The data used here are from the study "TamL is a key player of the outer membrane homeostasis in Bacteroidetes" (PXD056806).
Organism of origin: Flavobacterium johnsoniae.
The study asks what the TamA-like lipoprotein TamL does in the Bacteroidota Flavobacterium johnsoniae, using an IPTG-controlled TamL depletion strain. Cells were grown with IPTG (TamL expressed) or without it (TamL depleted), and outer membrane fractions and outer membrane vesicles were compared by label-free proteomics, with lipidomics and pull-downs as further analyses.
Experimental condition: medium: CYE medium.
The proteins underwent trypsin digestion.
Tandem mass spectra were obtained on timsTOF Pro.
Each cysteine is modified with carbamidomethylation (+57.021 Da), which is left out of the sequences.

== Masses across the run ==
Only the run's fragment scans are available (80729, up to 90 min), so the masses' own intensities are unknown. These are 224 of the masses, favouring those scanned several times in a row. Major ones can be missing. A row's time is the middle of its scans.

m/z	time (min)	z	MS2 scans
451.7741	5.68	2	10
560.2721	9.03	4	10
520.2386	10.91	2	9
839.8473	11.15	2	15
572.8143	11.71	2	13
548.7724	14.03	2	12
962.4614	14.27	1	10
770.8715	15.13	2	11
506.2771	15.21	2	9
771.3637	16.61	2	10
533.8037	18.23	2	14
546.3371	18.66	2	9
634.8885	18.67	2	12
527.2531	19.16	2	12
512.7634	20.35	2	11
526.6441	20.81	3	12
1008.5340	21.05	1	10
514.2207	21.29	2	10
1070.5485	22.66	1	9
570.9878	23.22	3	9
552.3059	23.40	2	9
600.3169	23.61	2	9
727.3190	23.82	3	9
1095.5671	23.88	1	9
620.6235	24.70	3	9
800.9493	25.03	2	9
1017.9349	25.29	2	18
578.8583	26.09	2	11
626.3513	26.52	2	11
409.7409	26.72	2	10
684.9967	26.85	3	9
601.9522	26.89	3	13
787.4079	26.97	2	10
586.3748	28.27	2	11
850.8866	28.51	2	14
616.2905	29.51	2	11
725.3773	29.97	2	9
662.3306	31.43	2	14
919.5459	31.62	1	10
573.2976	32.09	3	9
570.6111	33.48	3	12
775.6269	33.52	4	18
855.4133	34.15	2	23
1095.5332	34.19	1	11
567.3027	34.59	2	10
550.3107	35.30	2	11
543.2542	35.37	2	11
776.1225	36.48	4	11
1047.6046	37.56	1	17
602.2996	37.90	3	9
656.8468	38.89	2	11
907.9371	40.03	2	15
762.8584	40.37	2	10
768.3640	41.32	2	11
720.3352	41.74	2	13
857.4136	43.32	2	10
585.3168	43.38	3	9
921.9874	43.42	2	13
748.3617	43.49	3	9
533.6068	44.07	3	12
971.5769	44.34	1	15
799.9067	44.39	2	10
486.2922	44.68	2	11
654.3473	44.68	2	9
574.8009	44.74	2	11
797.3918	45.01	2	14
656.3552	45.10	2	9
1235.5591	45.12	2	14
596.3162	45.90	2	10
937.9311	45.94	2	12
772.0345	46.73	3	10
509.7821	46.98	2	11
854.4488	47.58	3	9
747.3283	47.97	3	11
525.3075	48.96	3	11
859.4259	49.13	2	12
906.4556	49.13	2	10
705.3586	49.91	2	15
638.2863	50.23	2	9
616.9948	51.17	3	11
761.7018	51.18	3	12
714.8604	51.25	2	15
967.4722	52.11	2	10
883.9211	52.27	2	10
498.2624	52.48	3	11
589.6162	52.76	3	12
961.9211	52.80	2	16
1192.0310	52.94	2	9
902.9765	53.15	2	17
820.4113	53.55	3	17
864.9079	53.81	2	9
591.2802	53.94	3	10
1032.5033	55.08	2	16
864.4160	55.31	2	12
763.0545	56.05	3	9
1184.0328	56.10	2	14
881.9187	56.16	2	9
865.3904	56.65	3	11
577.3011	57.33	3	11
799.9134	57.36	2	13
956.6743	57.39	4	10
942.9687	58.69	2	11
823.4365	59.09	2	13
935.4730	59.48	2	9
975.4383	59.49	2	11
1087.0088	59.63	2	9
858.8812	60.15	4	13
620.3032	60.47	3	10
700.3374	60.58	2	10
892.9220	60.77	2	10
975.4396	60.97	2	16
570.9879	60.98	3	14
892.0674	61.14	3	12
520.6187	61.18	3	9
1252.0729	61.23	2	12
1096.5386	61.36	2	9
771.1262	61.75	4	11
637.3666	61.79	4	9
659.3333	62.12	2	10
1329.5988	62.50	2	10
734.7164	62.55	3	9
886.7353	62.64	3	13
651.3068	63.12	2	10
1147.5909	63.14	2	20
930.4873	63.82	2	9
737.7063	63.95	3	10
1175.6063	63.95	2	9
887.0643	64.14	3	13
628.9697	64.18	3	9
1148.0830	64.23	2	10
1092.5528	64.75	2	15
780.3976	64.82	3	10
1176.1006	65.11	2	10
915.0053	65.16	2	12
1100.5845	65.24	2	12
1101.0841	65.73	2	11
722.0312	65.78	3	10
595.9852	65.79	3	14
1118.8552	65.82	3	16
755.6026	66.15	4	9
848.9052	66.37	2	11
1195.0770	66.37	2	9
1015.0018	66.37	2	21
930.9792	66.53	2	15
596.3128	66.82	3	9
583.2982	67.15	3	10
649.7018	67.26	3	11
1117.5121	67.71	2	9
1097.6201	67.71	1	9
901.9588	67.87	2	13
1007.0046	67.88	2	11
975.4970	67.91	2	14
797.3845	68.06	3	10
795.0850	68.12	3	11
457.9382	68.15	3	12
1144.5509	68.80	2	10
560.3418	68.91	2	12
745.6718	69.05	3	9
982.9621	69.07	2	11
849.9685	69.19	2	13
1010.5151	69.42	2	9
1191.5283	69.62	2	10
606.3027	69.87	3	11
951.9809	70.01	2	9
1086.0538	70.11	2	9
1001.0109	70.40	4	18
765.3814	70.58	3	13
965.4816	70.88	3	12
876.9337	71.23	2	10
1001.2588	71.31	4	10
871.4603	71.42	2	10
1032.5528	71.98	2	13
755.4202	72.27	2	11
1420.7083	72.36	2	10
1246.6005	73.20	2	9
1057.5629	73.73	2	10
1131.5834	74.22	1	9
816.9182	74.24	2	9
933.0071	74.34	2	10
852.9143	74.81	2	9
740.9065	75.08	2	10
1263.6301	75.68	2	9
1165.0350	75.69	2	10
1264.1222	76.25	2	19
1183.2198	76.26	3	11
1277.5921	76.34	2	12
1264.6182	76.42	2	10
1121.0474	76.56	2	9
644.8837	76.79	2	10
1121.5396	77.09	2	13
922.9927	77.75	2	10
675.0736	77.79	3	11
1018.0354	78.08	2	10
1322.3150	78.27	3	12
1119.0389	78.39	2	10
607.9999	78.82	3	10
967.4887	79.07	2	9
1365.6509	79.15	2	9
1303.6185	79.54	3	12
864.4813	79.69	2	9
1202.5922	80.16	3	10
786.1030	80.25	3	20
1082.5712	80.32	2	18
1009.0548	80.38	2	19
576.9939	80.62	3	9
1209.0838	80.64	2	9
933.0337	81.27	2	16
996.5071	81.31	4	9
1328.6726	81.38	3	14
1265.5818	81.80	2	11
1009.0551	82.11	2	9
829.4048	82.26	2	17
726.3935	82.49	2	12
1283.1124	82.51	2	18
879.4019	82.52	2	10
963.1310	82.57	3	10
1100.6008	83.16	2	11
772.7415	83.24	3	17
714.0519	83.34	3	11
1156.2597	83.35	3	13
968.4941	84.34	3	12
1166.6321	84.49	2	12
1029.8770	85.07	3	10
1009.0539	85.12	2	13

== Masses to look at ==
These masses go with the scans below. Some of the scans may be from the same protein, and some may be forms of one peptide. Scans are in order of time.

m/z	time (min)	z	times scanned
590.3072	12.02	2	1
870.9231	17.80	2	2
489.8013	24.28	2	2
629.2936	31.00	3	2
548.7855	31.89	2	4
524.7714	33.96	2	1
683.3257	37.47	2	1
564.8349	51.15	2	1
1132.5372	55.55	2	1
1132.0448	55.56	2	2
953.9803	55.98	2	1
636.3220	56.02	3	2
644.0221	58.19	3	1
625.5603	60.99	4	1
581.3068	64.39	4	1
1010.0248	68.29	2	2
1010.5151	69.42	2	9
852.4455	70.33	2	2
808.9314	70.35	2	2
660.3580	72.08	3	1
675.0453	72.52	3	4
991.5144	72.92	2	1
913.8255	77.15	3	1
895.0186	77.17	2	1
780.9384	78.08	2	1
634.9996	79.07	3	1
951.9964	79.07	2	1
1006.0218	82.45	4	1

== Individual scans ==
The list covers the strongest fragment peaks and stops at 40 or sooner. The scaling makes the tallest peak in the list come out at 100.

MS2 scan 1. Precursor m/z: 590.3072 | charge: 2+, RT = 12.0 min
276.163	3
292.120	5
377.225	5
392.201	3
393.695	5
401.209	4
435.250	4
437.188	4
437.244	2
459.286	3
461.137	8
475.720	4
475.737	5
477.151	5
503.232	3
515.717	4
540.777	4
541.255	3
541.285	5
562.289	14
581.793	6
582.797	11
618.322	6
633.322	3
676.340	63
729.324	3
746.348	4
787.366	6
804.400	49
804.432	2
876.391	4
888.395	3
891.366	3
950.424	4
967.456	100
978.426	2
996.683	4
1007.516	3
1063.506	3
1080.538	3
What each peak is: 967.456 is y8, 676.340 is y6, 804.400 is y7, 562.289 is y5, 787.366 is y7-NH3, 581.793 is parent-NH3^2, 618.322 is b5, 393.695 is y7-H2O^2, 475.720 is y8-NH3^2, 950.424 is y8-NH3, 540.777 is y9^2, 1063.506 is y9-NH3, 1080.538 is y9, 276.163 is y2
ID: VIYQNQSATR
Confidence: near certain, 99%

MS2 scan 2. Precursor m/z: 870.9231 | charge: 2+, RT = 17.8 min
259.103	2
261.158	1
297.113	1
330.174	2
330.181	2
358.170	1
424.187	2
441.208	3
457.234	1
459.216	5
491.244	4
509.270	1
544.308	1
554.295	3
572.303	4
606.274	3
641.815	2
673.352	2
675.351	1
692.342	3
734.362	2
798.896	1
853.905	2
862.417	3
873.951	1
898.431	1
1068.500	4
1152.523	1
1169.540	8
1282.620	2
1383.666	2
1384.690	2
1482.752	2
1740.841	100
What each peak is: 1740.841 is parent, 1169.540 is y10, 459.216 is b5, 572.303 is b6, 1068.500 is y9, 491.244 is y4, 554.295 is b6-H2O, 862.417 is parent-NH3^2, 441.208 is b5-H2O, 606.274 is y5, 692.342 is y12^2, 330.174 is a4, 1482.752 is y13, 259.103 is b3, 1282.620 is y11, 1383.666 is y12, 734.362 is y6, 641.815 is y11^2, 673.352 is b7, 798.896 is y14^2, 358.170 is b4, 261.158 is y2, 544.308 is a6, 1152.523 is y10-NH3
ID: GSNVTITGNYKDTENK
Confidence: near certain, 99%

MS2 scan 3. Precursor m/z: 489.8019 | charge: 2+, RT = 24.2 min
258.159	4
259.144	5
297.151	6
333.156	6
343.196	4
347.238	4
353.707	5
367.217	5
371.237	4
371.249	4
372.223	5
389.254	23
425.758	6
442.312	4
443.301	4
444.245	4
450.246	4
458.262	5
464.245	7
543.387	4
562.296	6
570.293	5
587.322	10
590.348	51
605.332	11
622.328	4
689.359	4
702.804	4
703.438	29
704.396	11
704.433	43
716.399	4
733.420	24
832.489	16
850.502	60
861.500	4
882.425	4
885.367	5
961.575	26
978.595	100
What each peak is: 978.595 is parent, 850.502 is y8, 590.348 is y6, 703.438 is y7, 733.420 is b7, 389.254 is b3, 832.489 is b8, 425.758 is y8^2, 259.144 is b2-NH3, 367.217 is b7^2, 372.223 is b3-NH3, 258.159 is b2-H2O, 343.196 is internal SGVV, 716.399 is b7-NH3, 371.249 is b3-H2O
ID: KFITSGVVK
Confidence: near certain, 99%

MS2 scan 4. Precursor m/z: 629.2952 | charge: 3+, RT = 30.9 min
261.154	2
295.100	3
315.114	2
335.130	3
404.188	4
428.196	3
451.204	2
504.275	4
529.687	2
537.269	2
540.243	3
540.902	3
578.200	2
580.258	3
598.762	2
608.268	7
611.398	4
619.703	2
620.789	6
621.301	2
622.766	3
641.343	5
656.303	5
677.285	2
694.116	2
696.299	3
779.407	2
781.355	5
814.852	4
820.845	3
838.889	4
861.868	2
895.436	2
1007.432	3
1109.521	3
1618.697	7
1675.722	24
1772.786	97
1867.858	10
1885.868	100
What each peak is: 1885.868 is parent, 1772.786 is y16, 1675.722 is y15, 1618.697 is y14, 620.789 is y11^2, 641.343 is y6, 656.303 is y12^2, 504.275 is y5, 1007.432 is b9, 1109.521 is y10, 540.243 is y14^3, 428.196 is b4, 820.845 is b15^2, 861.868 is b16-NH3^2
ID: LPGCFAMTETHHGSNVK
Confidence: near certain, 99%

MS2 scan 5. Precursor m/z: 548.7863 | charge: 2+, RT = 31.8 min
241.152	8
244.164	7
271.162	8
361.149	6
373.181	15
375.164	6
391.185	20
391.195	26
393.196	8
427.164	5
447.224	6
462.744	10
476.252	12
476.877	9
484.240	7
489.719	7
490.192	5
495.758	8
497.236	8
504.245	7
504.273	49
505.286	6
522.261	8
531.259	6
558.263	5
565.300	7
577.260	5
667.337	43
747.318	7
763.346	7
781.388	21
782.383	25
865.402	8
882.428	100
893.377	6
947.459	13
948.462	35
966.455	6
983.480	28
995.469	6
What each peak is: 882.428 is y7, 504.273 is y4, 667.337 is y5, 983.480 is y8, 391.195 is y3, 781.388 is y6, 373.181 is y3-H2O, 865.402 is y7-NH3, 966.455 is y8-NH3
ID: LTTNYLESR
Confidence: near certain, 99%

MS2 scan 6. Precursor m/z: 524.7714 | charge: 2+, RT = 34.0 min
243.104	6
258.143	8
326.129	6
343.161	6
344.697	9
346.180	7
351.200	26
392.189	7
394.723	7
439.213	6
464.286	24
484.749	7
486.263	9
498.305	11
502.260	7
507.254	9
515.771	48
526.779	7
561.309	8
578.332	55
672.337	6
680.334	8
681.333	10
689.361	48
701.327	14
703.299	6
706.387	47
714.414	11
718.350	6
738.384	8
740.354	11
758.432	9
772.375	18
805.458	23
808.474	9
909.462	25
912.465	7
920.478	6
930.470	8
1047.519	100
What each peak is: 578.332 is y5, 515.771 is parent-H2O^2, 689.361 is y6-NH3, 706.387 is y6, 351.200 is y3, 464.286 is y4, 805.458 is y7, 681.333 is b6-NH3, 561.309 is y5-NH3, 680.334 is b6-H2O, 394.723 is y7-NH3^2, 326.129 is b3-NH3, 920.478 is y8, 343.161 is b3
ID: QDVQNLGFK
Confidence: near certain, 99%

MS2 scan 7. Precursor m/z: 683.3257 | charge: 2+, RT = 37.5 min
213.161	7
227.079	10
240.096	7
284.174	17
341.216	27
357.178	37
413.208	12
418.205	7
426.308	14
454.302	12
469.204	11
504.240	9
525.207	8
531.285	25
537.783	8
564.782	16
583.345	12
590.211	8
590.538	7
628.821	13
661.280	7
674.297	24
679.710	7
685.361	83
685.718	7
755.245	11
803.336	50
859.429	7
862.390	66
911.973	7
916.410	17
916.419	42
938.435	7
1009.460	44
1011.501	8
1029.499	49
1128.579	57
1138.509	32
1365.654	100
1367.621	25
What each peak is: 862.390 is y7, 1009.460 is y8, 357.178 is b3, 1138.509 is y9, 531.285 is y4, 504.240 is b4, 418.205 is y3
ID: LNEFSEDINER
Confidence: very likely, 90%

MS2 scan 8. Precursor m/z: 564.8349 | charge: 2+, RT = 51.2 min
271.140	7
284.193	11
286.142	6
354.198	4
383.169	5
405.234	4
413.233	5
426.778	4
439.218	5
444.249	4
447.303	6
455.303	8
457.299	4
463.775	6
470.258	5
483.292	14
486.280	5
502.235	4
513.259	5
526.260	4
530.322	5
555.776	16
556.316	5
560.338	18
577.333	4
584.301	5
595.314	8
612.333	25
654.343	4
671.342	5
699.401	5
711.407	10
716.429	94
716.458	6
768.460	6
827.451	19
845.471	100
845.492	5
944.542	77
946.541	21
What each peak is: 845.471 is y8, 716.429 is y7, 944.542 is y9, 827.451 is y8-H2O, 560.338 is y5, 284.193 is b3, 271.140 is internal GVN, 463.775 is y9-H2O^2, 699.401 is y7-NH3, 470.258 is b5, 413.233 is b4, 556.316 is parent-NH3^2
ID: AIVEGVNLVSK
Confidence: near certain, 99%

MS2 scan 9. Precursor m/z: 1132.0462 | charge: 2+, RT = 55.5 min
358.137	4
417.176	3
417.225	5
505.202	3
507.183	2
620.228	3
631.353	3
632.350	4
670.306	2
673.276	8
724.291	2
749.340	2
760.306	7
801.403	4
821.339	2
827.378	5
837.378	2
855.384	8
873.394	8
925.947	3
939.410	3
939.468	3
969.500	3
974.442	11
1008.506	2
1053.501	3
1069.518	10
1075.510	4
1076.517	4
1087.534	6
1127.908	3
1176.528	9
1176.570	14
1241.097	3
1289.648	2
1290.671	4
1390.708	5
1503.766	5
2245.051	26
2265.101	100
What each peak is: 1176.570 is y10, 974.442 is b9, 1069.518 is b10-H2O, 673.276 is b6, 873.394 is b8, 855.384 is b8-H2O, 760.306 is b7, 1087.534 is b10, 417.225 is y3, 1503.766 is y13, 1390.708 is y12, 1076.517 is y9 iso1, 1075.510 is y9, 358.137 is b3, 631.353 is y5, 1289.648 is y11, 1008.506 is y18-H2O^2
ID: NDQSLDSITITSDQNTLNQR
Confidence: very likely, 90%

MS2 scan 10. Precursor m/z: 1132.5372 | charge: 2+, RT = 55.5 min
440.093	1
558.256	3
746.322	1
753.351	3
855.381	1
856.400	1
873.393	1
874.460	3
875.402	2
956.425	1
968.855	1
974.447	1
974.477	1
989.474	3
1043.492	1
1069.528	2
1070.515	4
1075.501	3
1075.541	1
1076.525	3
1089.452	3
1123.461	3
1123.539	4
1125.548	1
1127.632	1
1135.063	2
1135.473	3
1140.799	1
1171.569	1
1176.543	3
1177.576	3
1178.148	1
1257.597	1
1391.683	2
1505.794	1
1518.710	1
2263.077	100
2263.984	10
What each peak is: 1123.539 is parent-H2O^2, 1070.515 is b10-NH3, 989.474 is y8, 558.256 is b5, 1075.501 is y19^2, 1069.528 is b10-H2O, 1391.683 is y12, 855.381 is b8-H2O, 1518.710 is b14, 873.393 is b8, 1171.569 is b11-NH3, 956.425 is b9-H2O, 974.447 is b9, 1257.597 is b12-H2O
ID: NDQSLDSITITSDQN[Deamidated]TLNQR
Confidence: long shot, 30%
Not ruled out: NDQSLDSITITSDQNTLN[Deamidated]QR [long shot, 25%]; NDQSLDSITITSDQNTLNQ[Deamidated]R [long shot, 20%]; NDQSLDSITITSDQ[Deamidated]NTLNQR [long shot, 10%]

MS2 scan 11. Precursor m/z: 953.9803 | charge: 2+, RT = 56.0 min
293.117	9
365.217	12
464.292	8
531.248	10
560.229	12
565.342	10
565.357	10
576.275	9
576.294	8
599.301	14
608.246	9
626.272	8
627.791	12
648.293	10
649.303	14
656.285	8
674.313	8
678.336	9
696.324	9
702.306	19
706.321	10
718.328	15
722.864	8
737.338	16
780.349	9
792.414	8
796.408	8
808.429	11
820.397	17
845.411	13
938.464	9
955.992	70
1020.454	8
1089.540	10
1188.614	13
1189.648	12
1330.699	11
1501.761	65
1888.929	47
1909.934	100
What each peak is: 1501.761 is y15, 702.306 is b7-NH3, 1188.614 is y11, 845.411 is b16^2, 365.217 is y3, 627.791 is b12-NH3^2, 560.229 is b5-NH3, 1330.699 is y13, 1089.540 is y10, 648.293 is b6, 565.342 is y5, 293.117 is b2, 464.292 is y4, 722.864 is y14^2
ID: EYIGNAAVHGQMATVFAK
Confidence: near certain, 99%

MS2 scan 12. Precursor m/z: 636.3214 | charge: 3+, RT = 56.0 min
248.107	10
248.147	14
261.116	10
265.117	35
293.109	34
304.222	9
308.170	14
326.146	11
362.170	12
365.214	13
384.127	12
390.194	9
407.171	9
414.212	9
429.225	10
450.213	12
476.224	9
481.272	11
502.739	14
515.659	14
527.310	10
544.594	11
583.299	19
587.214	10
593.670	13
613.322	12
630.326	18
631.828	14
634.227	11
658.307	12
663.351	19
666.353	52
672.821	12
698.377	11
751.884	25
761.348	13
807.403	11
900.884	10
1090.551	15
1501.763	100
The same neutral mass as scan 11, in a different charge state and at about the same time. Recurring here: scan 11's b2, y3 and y15.
What each peak is: 1501.763 is y15, 265.117 is a2, 293.109 is b2, 630.326 is y12^2, 308.170 is internal AVH, 365.214 is y3
ID: EYIGNAAVHGQMATVFAK
Confidence: toss-up, 60%

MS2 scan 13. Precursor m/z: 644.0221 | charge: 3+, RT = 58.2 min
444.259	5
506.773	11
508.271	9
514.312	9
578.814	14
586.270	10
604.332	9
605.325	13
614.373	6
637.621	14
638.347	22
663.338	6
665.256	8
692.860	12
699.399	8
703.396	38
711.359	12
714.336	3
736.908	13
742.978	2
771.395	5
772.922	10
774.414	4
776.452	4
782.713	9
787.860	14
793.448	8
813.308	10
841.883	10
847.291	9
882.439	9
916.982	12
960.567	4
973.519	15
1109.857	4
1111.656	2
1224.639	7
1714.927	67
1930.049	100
What each peak is: 1930.049 is parent, 1714.927 is y16, 703.396 is y6, 638.347 is parent-NH3^3, 578.814 is b11^2, 605.325 is b12-H2O^2, 736.908 is y14^2, 604.332 is y5, 699.399 is y13-H2O^2, 793.448 is y15^2, 444.259 is y8^2
ID: SKELGEKAEALAVELTNK
Confidence: very likely, 90%

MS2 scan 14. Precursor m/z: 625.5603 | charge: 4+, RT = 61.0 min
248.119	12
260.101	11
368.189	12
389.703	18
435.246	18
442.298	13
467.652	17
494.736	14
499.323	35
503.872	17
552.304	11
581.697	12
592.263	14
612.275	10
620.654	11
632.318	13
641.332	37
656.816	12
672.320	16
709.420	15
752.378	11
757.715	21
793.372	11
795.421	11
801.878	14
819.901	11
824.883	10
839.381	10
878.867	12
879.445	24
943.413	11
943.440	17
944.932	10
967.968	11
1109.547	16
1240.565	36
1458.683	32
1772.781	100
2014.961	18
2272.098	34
What each peak is: 1772.781 is y16, 641.332 is y6, 1240.565 is y11, 1458.683 is y13, 879.445 is y8, 757.715 is y21^3, 389.703 is y7^2, 943.440 is y17^2, 1109.547 is y10, 709.420 is b7-H2O, 801.878 is b15-H2O^2, 612.275 is y11-NH3^2
ID: DIGSLKLPGCFAMTETHHGSNVK
Confidence: very likely, 90%

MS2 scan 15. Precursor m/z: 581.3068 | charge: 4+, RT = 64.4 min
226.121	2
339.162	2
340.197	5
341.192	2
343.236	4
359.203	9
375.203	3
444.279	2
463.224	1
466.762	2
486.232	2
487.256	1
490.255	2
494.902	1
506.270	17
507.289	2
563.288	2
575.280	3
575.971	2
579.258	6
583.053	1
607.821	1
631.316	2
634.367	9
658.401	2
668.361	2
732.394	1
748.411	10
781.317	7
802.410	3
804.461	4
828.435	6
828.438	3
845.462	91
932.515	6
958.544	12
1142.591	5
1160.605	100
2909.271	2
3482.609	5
What each peak is: 845.462 is b7, 828.435 is b7-NH3, 828.438 is y7-NH3, 631.316 is b11-NH3^2, 732.394 is y6
ID: KIAFQQEM[Oxidation]KGTAQIVTEDLR
Confidence: toss-up, 45%

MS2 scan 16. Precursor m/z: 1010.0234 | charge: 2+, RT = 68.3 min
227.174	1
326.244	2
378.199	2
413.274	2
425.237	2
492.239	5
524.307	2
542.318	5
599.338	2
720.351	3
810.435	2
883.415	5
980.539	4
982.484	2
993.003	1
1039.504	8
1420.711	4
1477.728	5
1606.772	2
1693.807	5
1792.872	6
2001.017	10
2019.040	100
What each peak is: 2019.040 is parent, 1039.504 is y10, 1792.872 is y18, 1477.728 is y15, 1693.807 is y17, 492.239 is y5, 542.318 is b5, 883.415 is y8, 980.539 is b10, 1420.711 is y14, 720.351 is y7, 599.338 is b6, 524.307 is b5-H2O, 810.435 is b8, 326.244 is b3, 413.274 is b4, 1606.772 is y16, 982.484 is y9, 378.199 is y4, 227.174 is b2
ID: LLVSEGPNGLGVYDINSGSK
Confidence: near certain, 99%

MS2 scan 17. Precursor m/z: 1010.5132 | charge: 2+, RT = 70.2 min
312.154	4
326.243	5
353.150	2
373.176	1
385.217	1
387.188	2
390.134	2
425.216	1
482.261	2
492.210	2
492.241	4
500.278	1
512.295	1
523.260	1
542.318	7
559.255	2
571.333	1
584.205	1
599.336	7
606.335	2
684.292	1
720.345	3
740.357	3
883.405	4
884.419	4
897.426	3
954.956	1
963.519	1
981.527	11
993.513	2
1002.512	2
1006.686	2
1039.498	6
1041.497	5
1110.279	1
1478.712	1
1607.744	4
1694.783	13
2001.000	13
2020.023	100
Relative to scan 16, the neutral mass is about 0.98 Da heavier. The peaks in common include that scan's b3, b5, b6, y5, y7, y8 and y10. Moved by the same mass: scan 16's b10 to 981.527, y15 to 1478.712, y16 to 1607.744, y17 to 1694.783.
What each peak is: 2020.023 is parent, 1694.783 is y17, 981.527 is b10, 599.336 is b6, 542.318 is b5, 1039.498 is y10, 326.243 is b3, 883.405 is y8, 492.241 is y5, 1607.744 is y16, 720.345 is y7, 897.426 is y18^2, 1478.712 is y15, 963.519 is b10-H2O
ID: LLVSEGPN[Deamidated]GLGVYDINSGSK
Confidence: very likely, 85%

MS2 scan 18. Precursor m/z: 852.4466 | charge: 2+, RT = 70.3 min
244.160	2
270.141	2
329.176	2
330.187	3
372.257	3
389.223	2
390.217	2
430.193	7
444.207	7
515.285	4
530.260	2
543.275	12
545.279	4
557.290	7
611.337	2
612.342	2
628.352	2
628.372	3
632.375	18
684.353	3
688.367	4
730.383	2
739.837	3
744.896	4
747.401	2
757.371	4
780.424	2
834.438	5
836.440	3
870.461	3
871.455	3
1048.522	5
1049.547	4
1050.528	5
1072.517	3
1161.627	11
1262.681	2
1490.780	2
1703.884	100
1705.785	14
What each peak is: 1703.884 is parent, 632.375 is y5, 543.275 is b6, 1161.627 is y10, 444.207 is b5, 834.438 is y7, 1048.522 is y9, 744.896 is y13^2, 688.367 is y12^2, 1072.517 is b11, 870.461 is b9, 372.257 is y3, 730.383 is y6-NH3, 747.401 is y6, 780.424 is y14^2, 329.176 is b4
ID: SGAIDVIDVSDPYKPK
Confidence: near certain, 99%

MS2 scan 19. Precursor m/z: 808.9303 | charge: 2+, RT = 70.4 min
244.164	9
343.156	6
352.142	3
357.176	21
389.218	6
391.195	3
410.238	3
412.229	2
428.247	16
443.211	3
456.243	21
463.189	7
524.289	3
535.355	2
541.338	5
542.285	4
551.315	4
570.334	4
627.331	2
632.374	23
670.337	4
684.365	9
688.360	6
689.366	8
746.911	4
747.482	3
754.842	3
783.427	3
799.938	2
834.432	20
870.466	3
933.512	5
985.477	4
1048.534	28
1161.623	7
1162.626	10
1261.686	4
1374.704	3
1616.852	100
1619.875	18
Relative to scan 18, this peptide measures about 87.03 Da lighter. Shared peaks include that scan's y5, y7, y9, y10 and y12^2. Moved by the same mass: scan 18's b5 to 357.176 (b4 here), b6 to 456.243 (b5 here), b9 to 783.427 (b8 here), b11 to 985.477 (b10 here).
What each peak is: 1616.852 is parent, 1048.534 is y9, 632.374 is y5, 456.243 is b5, 357.176 is b4, 834.432 is y7, 244.164 is y2, 684.365 is b7, 1161.623 is y10, 389.218 is internal PYK, 688.360 is y12^2, 933.512 is y8, 985.477 is b10, 551.315 is b6-H2O, 443.211 is internal DVID, 783.427 is b8, 870.466 is b9, 799.938 is parent-H2O^2
ID: GAIDVIDVSDPYKPK
Confidence: near certain, 99%

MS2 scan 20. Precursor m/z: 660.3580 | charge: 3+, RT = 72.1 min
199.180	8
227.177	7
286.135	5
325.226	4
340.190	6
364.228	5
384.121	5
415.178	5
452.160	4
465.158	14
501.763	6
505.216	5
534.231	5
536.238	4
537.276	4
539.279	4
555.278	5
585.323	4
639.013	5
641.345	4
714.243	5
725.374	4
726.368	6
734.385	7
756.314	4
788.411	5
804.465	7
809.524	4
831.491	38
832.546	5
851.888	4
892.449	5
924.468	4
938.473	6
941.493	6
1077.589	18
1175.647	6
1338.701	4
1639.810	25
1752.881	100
What each peak is: 1752.881 is y15, 831.491 is y7, 1639.810 is y14, 465.158 is internal GDEY, 199.180 is a2, 734.385 is y12^2, 227.177 is b2, 1175.647 is y10, 364.228 is y6-NH3^2, 924.468 is y16-H2O^2, 1338.701 is y11, 641.345 is b6, 725.374 is y12-H2O^2
ID: LILGDEYVNMSLENIKK
Confidence: very likely, 90%

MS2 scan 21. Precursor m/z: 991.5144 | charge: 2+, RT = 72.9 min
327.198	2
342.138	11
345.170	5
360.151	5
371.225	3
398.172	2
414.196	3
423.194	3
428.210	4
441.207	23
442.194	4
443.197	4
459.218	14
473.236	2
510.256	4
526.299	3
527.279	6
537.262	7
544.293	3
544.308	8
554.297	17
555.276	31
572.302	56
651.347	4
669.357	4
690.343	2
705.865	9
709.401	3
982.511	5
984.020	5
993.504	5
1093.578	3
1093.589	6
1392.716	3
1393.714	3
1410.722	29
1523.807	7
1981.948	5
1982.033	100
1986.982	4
What each peak is: 572.302 is b6, 555.276 is b6-NH3, 1410.722 is y14, 441.207 is b5-H2O, 554.297 is b6-H2O, 459.218 is b5, 342.138 is b4-H2O, 705.865 is y14^2, 544.308 is a6, 1523.807 is y15, 1093.589 is y11, 360.151 is b4, 982.511 is parent-H2O^2, 442.194 is b5-NH3, 669.357 is b7, 651.347 is b7-H2O, 1393.714 is y14-H2O iso1, 1392.716 is y14-H2O
ID: NSGTVLPGYTPSVGFLGTSK
Confidence: very likely, 90%

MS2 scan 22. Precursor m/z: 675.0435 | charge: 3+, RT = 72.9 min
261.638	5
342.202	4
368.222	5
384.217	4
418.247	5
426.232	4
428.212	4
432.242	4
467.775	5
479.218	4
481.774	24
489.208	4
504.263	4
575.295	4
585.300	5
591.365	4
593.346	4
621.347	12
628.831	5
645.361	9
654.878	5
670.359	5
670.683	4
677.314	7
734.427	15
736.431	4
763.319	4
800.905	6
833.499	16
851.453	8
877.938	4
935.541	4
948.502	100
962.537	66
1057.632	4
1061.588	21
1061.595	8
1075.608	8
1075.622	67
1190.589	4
What each peak is: 948.502 is y8, 1075.622 is b9, 962.537 is b8, 481.774 is b8^2, 1061.588 is y9, 833.499 is b7, 734.427 is b6, 621.347 is b5, 645.361 is y11^2, 851.453 is y7, 261.638 is b4^2, 1057.632 is b9-H2O, 342.202 is internal IVE, 504.263 is b4-H2O, 426.232 is y7^2
ID: LHRDVIVELPYEIVAEK
Confidence: very likely, 90%

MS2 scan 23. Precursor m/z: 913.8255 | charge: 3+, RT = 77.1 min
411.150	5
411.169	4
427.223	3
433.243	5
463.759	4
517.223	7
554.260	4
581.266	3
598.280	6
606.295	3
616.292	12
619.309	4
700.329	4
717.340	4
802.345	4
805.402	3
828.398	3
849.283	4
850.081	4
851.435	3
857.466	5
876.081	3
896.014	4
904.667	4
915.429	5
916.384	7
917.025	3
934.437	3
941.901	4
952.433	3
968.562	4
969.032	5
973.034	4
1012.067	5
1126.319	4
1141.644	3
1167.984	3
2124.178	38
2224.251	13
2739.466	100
What each peak is: 2739.466 is parent, 2124.178 is y20, 616.292 is b6, 517.223 is b5, 598.280 is b6-H2O, 1012.067 is y19^2, 968.562 is y18^2, 700.329 is b7-NH3, 554.260 is internal PVDANG, 717.340 is b7
ID: TAENTVTSFPLVQIAEIKPPVDANGK
Confidence: toss-up, 60%

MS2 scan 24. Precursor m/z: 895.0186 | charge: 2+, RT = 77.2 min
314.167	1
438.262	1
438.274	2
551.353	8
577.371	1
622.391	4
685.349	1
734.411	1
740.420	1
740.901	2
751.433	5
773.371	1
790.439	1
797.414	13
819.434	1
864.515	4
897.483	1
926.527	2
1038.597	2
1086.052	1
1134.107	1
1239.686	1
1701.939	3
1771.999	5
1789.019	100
What each peak is: 1789.019 is parent, 797.414 is y8, 551.353 is b5, 751.433 is b7, 622.391 is b6, 864.515 is b8, 1038.597 is y10, 438.274 is b4, 734.411 is b7-NH3, 740.420 is y14^2
ID: PLVQIAEIKPPVDANGK
Confidence: very likely, 90%

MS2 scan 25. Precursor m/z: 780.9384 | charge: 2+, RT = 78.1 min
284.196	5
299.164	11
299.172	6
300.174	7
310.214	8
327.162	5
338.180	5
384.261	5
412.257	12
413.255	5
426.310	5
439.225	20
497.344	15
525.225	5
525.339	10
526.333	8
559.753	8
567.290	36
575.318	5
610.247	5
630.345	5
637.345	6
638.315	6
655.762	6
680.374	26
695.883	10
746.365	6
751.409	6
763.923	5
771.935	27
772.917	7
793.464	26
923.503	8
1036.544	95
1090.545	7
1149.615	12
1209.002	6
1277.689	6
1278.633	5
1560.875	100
What each peak is: 1560.875 is parent, 1036.544 is y8, 567.290 is y4, 771.935 is parent-H2O^2, 793.464 is y6, 680.374 is y5, 439.225 is y3, 497.344 is a6, 1149.615 is y9, 412.257 is b5, 525.339 is b6, 695.883 is y12^2, 1277.689 is y11, 299.172 is internal AIN, 751.409 is b8-NH3, 338.180 is y2, 284.196 is b3, 384.261 is a5, 575.318 is y9^2, 630.345 is y11-H2O^2
ID: IGLGAINEIIQTYR
Confidence: near certain, 99%

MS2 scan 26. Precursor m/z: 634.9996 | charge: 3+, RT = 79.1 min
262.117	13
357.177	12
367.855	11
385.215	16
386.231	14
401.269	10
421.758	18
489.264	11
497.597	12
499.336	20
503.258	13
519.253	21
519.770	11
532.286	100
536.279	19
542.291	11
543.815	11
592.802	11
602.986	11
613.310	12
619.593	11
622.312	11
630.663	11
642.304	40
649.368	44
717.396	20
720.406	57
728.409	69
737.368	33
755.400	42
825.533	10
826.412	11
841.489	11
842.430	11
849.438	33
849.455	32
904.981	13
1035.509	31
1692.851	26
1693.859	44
What each peak is: 720.406 is y6, 649.368 is y5, 755.400 is b7, 642.304 is b6, 849.438 is y7, 1035.509 is y9, 519.253 is y4-NH3, 536.279 is y4, 503.258 is internal LQNF, 357.177 is b3
ID: LENDLGILGEEALQNFK
Confidence: near certain, 99%

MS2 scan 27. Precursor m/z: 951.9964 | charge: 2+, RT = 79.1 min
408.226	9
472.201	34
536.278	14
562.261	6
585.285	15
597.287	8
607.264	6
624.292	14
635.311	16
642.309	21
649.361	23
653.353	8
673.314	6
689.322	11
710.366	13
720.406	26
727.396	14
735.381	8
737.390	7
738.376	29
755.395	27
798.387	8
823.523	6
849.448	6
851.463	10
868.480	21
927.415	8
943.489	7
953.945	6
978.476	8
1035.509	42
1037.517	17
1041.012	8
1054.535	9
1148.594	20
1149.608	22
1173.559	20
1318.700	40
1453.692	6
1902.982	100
Same neutral mass as scan 26, at another charge and at about the same time. Recurring here: that scan's b6, b7, y4, y5, y6, y7 and y9.
What each peak is: 1902.982 is parent, 1035.509 is y9, 1318.700 is y12, 472.201 is b4, 738.376 is b7-NH3, 755.395 is b7, 720.406 is y6, 649.361 is y5, 868.480 is b8, 642.309 is b6, 1148.594 is y10, 1037.517 is b10-NH3, 585.285 is b5, 624.292 is b6-H2O, 536.278 is y4, 727.396 is a7, 851.463 is b8-NH3, 1054.535 is b10, 408.226 is y3, 978.476 is y8, 737.390 is b7-H2O, 943.489 is parent-NH3^2, 849.448 is y7
ID: LENDLGILGEEALQNFK
Confidence: near certain, 99%

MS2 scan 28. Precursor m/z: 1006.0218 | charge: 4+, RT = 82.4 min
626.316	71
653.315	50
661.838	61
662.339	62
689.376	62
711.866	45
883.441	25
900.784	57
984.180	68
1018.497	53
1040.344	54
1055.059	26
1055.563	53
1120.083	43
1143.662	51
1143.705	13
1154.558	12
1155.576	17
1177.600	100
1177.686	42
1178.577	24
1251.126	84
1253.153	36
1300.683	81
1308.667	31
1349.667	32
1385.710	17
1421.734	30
What each peak is: 1177.600 is b23^2, 1251.126 is y22^2, 1300.683 is y23^2, 626.316 is b12^2, 662.339 is b13^2 iso1, 661.838 is b13^2, 1055.563 is y19^2 iso1, 653.315 is b13-NH3^2, 1421.734 is b14, 1055.059 is y19^2, 1385.710 is y25^2, 1154.558 is b11
ID: DVDKDPLLGSNPAVVFNMPLSSGLLTDKLTTN[Deamidated]YLESR
Confidence: long shot, 25%
Not ruled out: DVDKDPLLGSNPAVVFN[Deamidated]MPLSSGLLTDKLTTNYLESR [long shot, 15%]

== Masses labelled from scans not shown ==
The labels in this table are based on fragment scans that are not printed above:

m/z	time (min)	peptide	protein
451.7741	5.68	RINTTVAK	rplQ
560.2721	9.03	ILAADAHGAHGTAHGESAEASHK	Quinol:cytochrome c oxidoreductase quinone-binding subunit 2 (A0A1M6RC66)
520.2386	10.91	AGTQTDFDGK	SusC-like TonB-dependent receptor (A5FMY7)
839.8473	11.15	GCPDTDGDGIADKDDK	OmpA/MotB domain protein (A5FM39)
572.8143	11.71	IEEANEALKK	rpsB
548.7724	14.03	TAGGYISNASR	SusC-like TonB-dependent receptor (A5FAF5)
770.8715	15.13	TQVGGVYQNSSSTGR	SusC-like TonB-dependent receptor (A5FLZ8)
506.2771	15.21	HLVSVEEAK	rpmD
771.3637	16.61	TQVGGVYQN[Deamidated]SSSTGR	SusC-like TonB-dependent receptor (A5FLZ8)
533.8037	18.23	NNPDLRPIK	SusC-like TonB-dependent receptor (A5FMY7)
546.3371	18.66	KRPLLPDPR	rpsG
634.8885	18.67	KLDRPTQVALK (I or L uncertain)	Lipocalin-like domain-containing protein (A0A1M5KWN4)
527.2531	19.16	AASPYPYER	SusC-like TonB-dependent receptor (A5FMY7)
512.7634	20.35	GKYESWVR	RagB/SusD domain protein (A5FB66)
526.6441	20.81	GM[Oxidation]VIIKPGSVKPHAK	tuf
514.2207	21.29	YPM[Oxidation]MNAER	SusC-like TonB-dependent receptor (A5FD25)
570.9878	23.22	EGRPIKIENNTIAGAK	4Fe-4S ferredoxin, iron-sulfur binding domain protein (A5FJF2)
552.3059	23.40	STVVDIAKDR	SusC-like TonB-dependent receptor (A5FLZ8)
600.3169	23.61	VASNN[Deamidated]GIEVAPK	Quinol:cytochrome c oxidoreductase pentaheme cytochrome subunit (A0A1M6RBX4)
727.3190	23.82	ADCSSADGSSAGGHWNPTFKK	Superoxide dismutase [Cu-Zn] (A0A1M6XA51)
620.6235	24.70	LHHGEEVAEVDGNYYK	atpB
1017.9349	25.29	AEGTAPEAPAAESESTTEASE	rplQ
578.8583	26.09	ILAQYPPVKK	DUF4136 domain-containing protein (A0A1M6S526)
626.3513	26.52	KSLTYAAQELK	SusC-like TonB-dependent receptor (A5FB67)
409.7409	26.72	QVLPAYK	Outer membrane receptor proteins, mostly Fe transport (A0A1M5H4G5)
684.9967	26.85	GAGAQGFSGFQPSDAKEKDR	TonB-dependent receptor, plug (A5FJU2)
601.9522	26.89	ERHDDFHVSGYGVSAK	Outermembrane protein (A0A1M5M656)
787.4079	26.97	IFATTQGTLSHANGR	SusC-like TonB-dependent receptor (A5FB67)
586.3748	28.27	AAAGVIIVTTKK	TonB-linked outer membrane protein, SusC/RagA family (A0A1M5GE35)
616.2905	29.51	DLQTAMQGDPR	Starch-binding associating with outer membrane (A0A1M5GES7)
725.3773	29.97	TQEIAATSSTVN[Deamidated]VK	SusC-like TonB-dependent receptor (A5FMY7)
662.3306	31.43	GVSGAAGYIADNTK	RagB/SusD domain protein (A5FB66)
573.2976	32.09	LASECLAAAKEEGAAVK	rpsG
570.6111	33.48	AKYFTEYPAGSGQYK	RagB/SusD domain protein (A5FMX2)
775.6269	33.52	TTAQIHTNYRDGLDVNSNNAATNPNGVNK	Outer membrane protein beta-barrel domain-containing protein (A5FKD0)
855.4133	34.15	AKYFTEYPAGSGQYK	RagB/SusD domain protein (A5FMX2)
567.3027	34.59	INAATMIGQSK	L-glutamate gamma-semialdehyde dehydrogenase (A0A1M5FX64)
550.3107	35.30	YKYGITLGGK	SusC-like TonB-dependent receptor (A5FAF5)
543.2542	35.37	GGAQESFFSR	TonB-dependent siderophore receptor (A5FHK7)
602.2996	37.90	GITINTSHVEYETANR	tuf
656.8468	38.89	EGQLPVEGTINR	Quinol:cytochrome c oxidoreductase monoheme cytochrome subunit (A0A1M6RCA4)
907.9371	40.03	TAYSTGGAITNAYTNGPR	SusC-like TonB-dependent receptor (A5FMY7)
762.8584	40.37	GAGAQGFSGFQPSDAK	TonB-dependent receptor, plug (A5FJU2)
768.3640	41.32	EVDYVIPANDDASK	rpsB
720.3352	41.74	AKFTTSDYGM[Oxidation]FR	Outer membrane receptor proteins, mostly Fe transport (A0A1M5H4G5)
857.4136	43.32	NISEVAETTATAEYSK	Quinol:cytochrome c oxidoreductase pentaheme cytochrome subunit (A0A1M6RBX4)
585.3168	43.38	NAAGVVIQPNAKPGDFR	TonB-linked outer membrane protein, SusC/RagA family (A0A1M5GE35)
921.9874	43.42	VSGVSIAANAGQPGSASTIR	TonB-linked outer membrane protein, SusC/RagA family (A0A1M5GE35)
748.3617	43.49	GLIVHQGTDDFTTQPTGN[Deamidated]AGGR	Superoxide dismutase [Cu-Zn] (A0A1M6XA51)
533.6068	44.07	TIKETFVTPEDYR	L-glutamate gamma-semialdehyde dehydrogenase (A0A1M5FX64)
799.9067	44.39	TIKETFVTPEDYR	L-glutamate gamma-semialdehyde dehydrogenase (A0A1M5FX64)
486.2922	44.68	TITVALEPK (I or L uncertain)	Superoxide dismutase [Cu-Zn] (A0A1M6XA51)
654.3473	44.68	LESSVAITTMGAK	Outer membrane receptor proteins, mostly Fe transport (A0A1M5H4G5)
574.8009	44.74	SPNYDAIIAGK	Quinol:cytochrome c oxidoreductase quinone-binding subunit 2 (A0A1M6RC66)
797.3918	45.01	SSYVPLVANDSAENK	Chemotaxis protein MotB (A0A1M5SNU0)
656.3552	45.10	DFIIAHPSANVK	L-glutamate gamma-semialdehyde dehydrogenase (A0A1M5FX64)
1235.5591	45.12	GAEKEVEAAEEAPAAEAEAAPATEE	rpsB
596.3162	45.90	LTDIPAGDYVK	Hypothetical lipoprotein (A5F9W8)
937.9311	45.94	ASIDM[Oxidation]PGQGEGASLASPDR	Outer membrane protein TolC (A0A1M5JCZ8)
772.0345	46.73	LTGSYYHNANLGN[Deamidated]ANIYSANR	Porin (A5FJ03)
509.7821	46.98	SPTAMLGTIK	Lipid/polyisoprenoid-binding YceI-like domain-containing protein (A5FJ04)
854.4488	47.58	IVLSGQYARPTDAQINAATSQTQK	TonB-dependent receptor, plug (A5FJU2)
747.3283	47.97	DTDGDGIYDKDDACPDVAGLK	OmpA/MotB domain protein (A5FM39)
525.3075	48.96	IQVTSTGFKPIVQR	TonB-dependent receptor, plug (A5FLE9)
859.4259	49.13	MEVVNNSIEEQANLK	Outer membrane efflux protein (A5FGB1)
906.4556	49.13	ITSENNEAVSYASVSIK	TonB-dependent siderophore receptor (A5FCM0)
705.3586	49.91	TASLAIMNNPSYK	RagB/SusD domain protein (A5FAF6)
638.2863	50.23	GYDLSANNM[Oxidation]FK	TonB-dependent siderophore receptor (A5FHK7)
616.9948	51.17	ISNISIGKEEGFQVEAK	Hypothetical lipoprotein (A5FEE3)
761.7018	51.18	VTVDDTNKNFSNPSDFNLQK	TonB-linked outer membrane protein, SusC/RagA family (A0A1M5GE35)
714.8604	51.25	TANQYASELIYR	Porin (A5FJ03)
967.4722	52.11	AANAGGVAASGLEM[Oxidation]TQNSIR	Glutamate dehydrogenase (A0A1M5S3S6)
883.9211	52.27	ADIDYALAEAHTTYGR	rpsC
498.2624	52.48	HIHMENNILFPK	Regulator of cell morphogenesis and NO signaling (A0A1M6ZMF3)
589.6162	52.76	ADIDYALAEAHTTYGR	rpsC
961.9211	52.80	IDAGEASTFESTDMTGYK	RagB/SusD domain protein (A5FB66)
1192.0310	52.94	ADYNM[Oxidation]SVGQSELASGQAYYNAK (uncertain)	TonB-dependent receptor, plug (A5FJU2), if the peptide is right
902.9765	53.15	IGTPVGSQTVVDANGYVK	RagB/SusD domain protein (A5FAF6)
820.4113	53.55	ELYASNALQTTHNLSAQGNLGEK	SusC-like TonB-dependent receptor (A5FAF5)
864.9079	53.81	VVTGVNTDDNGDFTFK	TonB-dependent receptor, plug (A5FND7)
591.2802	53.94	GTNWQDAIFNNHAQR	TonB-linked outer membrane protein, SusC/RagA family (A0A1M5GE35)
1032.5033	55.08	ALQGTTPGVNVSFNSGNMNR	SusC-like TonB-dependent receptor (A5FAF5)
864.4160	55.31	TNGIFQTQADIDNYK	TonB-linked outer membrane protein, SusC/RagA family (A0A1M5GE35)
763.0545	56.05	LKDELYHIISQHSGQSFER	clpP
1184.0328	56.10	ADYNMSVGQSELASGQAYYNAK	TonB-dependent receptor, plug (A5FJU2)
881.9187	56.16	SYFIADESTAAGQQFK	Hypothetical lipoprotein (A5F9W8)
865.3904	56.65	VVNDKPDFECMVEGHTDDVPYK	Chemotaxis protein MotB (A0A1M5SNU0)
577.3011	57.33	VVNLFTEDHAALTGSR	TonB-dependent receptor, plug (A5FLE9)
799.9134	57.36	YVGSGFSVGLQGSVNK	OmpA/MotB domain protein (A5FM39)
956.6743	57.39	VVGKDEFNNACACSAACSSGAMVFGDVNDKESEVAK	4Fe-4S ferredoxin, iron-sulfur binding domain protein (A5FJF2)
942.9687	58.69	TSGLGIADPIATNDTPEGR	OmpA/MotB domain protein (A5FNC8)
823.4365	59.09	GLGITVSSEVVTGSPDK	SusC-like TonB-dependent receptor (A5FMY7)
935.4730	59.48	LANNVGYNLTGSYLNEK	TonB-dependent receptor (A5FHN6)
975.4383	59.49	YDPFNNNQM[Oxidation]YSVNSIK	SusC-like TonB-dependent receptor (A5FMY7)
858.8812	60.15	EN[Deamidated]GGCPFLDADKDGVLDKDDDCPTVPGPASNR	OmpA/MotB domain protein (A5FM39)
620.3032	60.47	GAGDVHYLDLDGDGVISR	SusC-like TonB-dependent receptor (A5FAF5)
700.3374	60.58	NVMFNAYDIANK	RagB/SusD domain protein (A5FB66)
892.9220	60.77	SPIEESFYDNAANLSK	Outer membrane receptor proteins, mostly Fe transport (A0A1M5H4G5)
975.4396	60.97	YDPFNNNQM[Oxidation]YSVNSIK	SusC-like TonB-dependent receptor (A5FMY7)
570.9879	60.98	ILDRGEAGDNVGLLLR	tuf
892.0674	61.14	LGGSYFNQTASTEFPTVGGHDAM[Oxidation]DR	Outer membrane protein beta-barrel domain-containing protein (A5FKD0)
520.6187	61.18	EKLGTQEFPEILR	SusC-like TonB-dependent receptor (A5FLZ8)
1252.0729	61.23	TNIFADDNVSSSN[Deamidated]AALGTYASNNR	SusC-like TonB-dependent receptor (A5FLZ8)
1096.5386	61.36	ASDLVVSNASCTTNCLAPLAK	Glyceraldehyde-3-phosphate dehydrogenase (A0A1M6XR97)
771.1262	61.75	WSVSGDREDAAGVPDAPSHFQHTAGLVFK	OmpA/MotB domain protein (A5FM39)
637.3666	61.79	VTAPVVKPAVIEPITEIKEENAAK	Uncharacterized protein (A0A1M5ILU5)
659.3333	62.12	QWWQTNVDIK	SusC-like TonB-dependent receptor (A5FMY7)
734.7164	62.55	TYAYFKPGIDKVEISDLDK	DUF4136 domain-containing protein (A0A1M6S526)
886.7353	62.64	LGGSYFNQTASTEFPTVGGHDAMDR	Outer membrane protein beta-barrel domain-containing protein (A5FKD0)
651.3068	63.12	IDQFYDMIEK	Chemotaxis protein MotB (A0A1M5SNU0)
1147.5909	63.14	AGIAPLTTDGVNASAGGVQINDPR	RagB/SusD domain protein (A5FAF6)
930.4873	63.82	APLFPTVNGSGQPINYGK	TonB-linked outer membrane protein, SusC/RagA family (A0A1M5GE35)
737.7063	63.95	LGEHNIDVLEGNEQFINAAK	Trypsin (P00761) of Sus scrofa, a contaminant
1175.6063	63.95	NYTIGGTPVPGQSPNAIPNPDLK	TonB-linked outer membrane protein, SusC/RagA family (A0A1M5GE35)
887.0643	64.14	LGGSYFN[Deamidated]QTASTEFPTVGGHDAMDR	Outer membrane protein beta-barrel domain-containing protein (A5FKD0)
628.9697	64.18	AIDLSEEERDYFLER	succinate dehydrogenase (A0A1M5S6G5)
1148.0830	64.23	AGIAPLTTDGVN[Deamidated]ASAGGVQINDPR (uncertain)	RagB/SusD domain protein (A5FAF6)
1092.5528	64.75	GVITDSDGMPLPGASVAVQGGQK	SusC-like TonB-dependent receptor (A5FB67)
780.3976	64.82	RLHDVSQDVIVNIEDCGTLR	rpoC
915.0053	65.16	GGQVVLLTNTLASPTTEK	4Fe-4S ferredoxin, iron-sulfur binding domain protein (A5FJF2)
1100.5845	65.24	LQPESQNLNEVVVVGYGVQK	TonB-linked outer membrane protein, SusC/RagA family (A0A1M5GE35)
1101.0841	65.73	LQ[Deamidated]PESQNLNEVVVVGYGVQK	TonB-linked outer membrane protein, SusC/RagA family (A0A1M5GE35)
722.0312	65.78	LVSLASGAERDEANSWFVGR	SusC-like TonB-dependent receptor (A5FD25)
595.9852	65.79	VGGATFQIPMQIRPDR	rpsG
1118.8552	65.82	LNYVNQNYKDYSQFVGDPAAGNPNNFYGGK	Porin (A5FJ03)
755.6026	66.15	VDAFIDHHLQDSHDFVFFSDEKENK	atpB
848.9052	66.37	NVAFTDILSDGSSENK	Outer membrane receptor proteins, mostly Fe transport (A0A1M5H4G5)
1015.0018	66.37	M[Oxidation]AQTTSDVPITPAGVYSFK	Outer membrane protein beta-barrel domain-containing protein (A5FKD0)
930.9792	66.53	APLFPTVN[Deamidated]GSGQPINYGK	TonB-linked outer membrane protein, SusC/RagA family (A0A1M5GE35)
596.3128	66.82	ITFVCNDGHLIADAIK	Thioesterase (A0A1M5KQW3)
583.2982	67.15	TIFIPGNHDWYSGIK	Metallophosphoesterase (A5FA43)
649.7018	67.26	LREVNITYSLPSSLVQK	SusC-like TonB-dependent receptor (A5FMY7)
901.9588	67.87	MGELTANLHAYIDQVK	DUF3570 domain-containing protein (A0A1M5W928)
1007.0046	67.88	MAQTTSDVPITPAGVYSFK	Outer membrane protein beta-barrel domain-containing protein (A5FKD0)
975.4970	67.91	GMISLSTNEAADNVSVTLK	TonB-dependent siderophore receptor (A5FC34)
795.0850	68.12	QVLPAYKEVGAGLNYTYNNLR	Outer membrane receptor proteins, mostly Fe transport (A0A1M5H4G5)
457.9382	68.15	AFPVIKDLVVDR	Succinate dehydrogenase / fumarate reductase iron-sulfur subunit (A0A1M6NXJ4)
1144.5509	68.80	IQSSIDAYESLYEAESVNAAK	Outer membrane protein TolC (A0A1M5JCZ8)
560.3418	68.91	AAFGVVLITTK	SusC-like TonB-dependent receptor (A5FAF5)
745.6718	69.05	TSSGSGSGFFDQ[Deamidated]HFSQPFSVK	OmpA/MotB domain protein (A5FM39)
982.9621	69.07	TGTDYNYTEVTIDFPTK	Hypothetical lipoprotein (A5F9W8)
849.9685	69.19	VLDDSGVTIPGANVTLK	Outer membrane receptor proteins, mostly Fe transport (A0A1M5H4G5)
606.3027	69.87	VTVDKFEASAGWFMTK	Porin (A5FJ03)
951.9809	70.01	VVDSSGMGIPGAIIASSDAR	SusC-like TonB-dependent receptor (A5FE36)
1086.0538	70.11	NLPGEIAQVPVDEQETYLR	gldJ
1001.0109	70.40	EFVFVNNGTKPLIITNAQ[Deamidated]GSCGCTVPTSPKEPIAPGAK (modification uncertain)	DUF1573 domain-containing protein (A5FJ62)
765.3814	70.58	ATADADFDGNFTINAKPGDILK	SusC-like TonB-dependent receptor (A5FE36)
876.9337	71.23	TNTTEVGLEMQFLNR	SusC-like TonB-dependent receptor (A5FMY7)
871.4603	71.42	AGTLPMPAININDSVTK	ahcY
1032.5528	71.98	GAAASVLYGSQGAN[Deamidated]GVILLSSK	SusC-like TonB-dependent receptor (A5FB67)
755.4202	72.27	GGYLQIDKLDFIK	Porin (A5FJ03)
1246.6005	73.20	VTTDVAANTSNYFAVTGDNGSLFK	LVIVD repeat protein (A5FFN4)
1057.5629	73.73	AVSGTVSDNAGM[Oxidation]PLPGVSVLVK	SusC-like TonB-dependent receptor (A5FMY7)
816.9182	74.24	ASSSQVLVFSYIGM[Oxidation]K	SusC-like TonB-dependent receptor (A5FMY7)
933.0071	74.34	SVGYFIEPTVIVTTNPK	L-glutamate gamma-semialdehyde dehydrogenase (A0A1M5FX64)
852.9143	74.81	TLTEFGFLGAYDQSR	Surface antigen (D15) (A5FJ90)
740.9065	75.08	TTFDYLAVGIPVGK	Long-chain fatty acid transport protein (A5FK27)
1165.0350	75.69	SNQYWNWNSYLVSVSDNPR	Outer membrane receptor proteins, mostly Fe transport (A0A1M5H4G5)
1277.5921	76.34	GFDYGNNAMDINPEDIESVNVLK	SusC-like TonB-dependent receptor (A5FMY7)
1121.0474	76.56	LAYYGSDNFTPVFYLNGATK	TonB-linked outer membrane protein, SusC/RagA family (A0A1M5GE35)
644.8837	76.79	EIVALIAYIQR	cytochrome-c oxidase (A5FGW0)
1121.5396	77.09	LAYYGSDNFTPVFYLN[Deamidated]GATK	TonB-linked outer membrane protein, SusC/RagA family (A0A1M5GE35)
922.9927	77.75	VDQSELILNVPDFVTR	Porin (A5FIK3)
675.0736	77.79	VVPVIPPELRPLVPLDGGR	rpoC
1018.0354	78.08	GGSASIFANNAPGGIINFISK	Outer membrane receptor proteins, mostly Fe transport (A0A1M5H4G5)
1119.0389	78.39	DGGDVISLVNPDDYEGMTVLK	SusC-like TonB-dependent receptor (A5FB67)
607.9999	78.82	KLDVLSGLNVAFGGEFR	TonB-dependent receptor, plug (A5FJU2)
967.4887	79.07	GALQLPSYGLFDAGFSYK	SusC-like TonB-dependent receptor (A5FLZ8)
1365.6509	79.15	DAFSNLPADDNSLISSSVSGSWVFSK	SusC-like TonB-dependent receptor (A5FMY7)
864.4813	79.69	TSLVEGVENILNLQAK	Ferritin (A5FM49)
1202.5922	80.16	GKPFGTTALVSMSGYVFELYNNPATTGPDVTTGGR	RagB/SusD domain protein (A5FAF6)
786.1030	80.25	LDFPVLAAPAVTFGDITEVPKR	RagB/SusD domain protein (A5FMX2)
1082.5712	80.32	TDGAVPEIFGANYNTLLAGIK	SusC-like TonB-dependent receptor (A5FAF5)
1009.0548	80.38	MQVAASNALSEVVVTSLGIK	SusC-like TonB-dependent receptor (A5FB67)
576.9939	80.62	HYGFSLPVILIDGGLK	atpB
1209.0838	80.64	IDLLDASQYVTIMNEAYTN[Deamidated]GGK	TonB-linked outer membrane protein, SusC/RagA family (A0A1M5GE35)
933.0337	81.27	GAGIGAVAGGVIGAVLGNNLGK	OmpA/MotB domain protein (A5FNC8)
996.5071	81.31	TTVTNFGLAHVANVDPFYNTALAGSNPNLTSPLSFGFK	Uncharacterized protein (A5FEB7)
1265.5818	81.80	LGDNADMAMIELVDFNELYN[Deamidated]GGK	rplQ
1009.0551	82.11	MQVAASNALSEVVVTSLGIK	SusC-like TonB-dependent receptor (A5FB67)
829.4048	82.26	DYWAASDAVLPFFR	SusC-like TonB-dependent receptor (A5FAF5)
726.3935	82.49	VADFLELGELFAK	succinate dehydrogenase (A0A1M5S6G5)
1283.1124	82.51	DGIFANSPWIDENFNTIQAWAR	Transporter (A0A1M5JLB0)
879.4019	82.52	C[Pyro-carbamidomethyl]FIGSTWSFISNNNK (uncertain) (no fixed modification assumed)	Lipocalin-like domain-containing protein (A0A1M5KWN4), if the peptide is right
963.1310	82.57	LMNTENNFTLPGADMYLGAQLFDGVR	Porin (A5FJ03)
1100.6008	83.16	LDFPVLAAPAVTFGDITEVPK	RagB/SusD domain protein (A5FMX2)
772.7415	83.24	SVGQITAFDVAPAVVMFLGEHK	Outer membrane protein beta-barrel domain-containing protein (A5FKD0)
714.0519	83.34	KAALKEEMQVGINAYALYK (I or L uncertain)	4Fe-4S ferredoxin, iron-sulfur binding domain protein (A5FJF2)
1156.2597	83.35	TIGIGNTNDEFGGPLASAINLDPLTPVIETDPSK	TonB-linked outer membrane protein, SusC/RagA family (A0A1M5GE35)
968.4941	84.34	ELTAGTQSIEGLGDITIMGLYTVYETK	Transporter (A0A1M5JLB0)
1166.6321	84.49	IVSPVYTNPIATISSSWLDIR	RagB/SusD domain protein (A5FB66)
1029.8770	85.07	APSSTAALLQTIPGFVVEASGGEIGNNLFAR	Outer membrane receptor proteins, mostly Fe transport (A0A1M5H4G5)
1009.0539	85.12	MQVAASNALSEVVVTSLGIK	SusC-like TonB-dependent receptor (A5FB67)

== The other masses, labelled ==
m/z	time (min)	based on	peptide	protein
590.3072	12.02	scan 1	VIYQNQSATR	DUF4393 domain-containing protein (A5FBW8)
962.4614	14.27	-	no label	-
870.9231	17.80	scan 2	GSNVTITGNYKDTENK	LVIVD repeat protein (A5FFN4)
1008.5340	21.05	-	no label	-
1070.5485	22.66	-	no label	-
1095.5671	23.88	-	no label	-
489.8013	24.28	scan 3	KFITSGVVK	rplI
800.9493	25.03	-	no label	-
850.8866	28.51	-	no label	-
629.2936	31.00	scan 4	LPGCFAMTETHHGSNVK	acyl-CoA oxidase (A0A1M5MJ46)
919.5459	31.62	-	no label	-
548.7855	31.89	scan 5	LTTNYLESR	LVIVD repeat protein (A5FFN4)
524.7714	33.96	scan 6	QDVQNLGFK	rplI
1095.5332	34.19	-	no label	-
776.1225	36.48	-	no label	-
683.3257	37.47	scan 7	LNEFSEDINER	DUF4393 domain-containing protein (A5FBW8)
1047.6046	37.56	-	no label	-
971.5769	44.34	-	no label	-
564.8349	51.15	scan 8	AIVEGVNLVSK	rplX
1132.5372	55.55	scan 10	NDQSLDSITITSDQN[Deamidated]TLNQR (site uncertain)	LVIVD repeat protein (A5FFN4)
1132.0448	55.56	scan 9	NDQSLDSITITSDQNTLNQR	LVIVD repeat protein (A5FFN4)
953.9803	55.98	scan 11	EYIGNAAVHGQMATVFAK	acyl-CoA oxidase (A0A1M5MJ46)
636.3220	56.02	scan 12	EYIGNAAVHGQMATVFAK (uncertain)	acyl-CoA oxidase (A0A1M5MJ46), if the peptide is right
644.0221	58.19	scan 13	SKELGEKAEALAVELTNK	Serine--tRNA ligase (A0A1M5R7Y6)
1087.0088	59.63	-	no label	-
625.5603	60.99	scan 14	DIGSLKLPGCFAMTETHHGSNVK	acyl-CoA oxidase (A0A1M5MJ46)
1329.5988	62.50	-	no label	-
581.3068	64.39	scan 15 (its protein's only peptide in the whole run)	KIAFQQEM[Oxidation]KGTAQIVTEDLR (only a guess)	HlyD family secretion protein (A0A1J7BP33), if the peptide is right (rests on one peptide)
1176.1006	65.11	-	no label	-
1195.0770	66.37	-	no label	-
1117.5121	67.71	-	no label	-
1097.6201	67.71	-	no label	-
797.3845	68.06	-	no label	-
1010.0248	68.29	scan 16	LLVSEGPNGLGVYDINSGSK	LVIVD repeat protein (A5FFN4)
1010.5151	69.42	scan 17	LLVSEGPN[Deamidated]GLGVYDINSGSK	LVIVD repeat protein (A5FFN4)
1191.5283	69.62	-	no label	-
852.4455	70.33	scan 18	SGAIDVIDVSDPYKPK	LVIVD repeat protein (A5FFN4)
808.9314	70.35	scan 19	GAIDVIDVSDPYKPK	LVIVD repeat protein (A5FFN4)
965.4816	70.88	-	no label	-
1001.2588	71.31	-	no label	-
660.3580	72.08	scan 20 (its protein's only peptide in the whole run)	LILGDEYVNMSLENIKK	Uncharacterized membrane protein SpoIIM, required for sporulation (A0A1M5PS71) (rests on one peptide)
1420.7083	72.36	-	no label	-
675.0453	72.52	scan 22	LHRDVIVELPYEIVAEK	rplI
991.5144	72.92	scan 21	NSGTVLPGYTPSVGFLGTSK	Protein involved in gliding motility SprA (A0A1M5G5I4)
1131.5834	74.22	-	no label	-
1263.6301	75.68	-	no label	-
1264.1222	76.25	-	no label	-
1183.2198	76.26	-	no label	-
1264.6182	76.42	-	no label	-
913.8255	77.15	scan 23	TAENTVTSFPLVQIAEIKPPVDANGK (uncertain)	LVIVD repeat protein (A5FFN4), if the peptide is right
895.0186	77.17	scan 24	PLVQIAEIKPPVDANGK	LVIVD repeat protein (A5FFN4)
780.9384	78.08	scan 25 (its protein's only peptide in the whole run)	IGLGAINEIIQTYR	CBS domain-containing protein (A0A1M5G1V7) (rests on one peptide)
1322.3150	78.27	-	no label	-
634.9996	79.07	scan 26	LENDLGILGEEALQNFK	acyl-CoA oxidase (A0A1M5MJ46)
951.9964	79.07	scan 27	LENDLGILGEEALQNFK	acyl-CoA oxidase (A0A1M5MJ46)
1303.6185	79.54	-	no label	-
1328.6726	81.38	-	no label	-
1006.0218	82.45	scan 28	DVDKDPLLGSNPAVVFNMPLSSGLLTDKLTTN[Deamidated]YLESR (only a guess)	LVIVD repeat protein (A5FFN4), if the peptide is right

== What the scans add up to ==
- Scans 1 and 7: 2 peptides of DUF4393 domain-containing protein (Fjoh_4287, A5FBW8). These scans cover residues 93-103 and 170-179 of its 272 residues.
- Scans 2, 5, 9, 10, 16, 17, 18, 19 and 24: 7 peptides of LVIVD repeat protein (Fjoh_2960, A5FFN4). These scans cover residues 27-46, 75-91, 117-132, 189-197, 291-310 and 523-538 of its 540 residues. Scans 23 and 28 may belong here too.
- Scans 3, 6 and 22: 3 peptides of Large ribosomal subunit protein bL9 (rplI, A5FE75). These scans cover residues 7-15, 111-119 and 130-146 of its 146 residues.
- Scans 4, 11, 14, 26 and 27: 4 peptides of acyl-CoA oxidase (SAMN05444388_104191, A0A1M5MJ46). These scans cover residues 107-123, 257-279 and 306-323 of its 752 residues. Scan 12 may belong here too.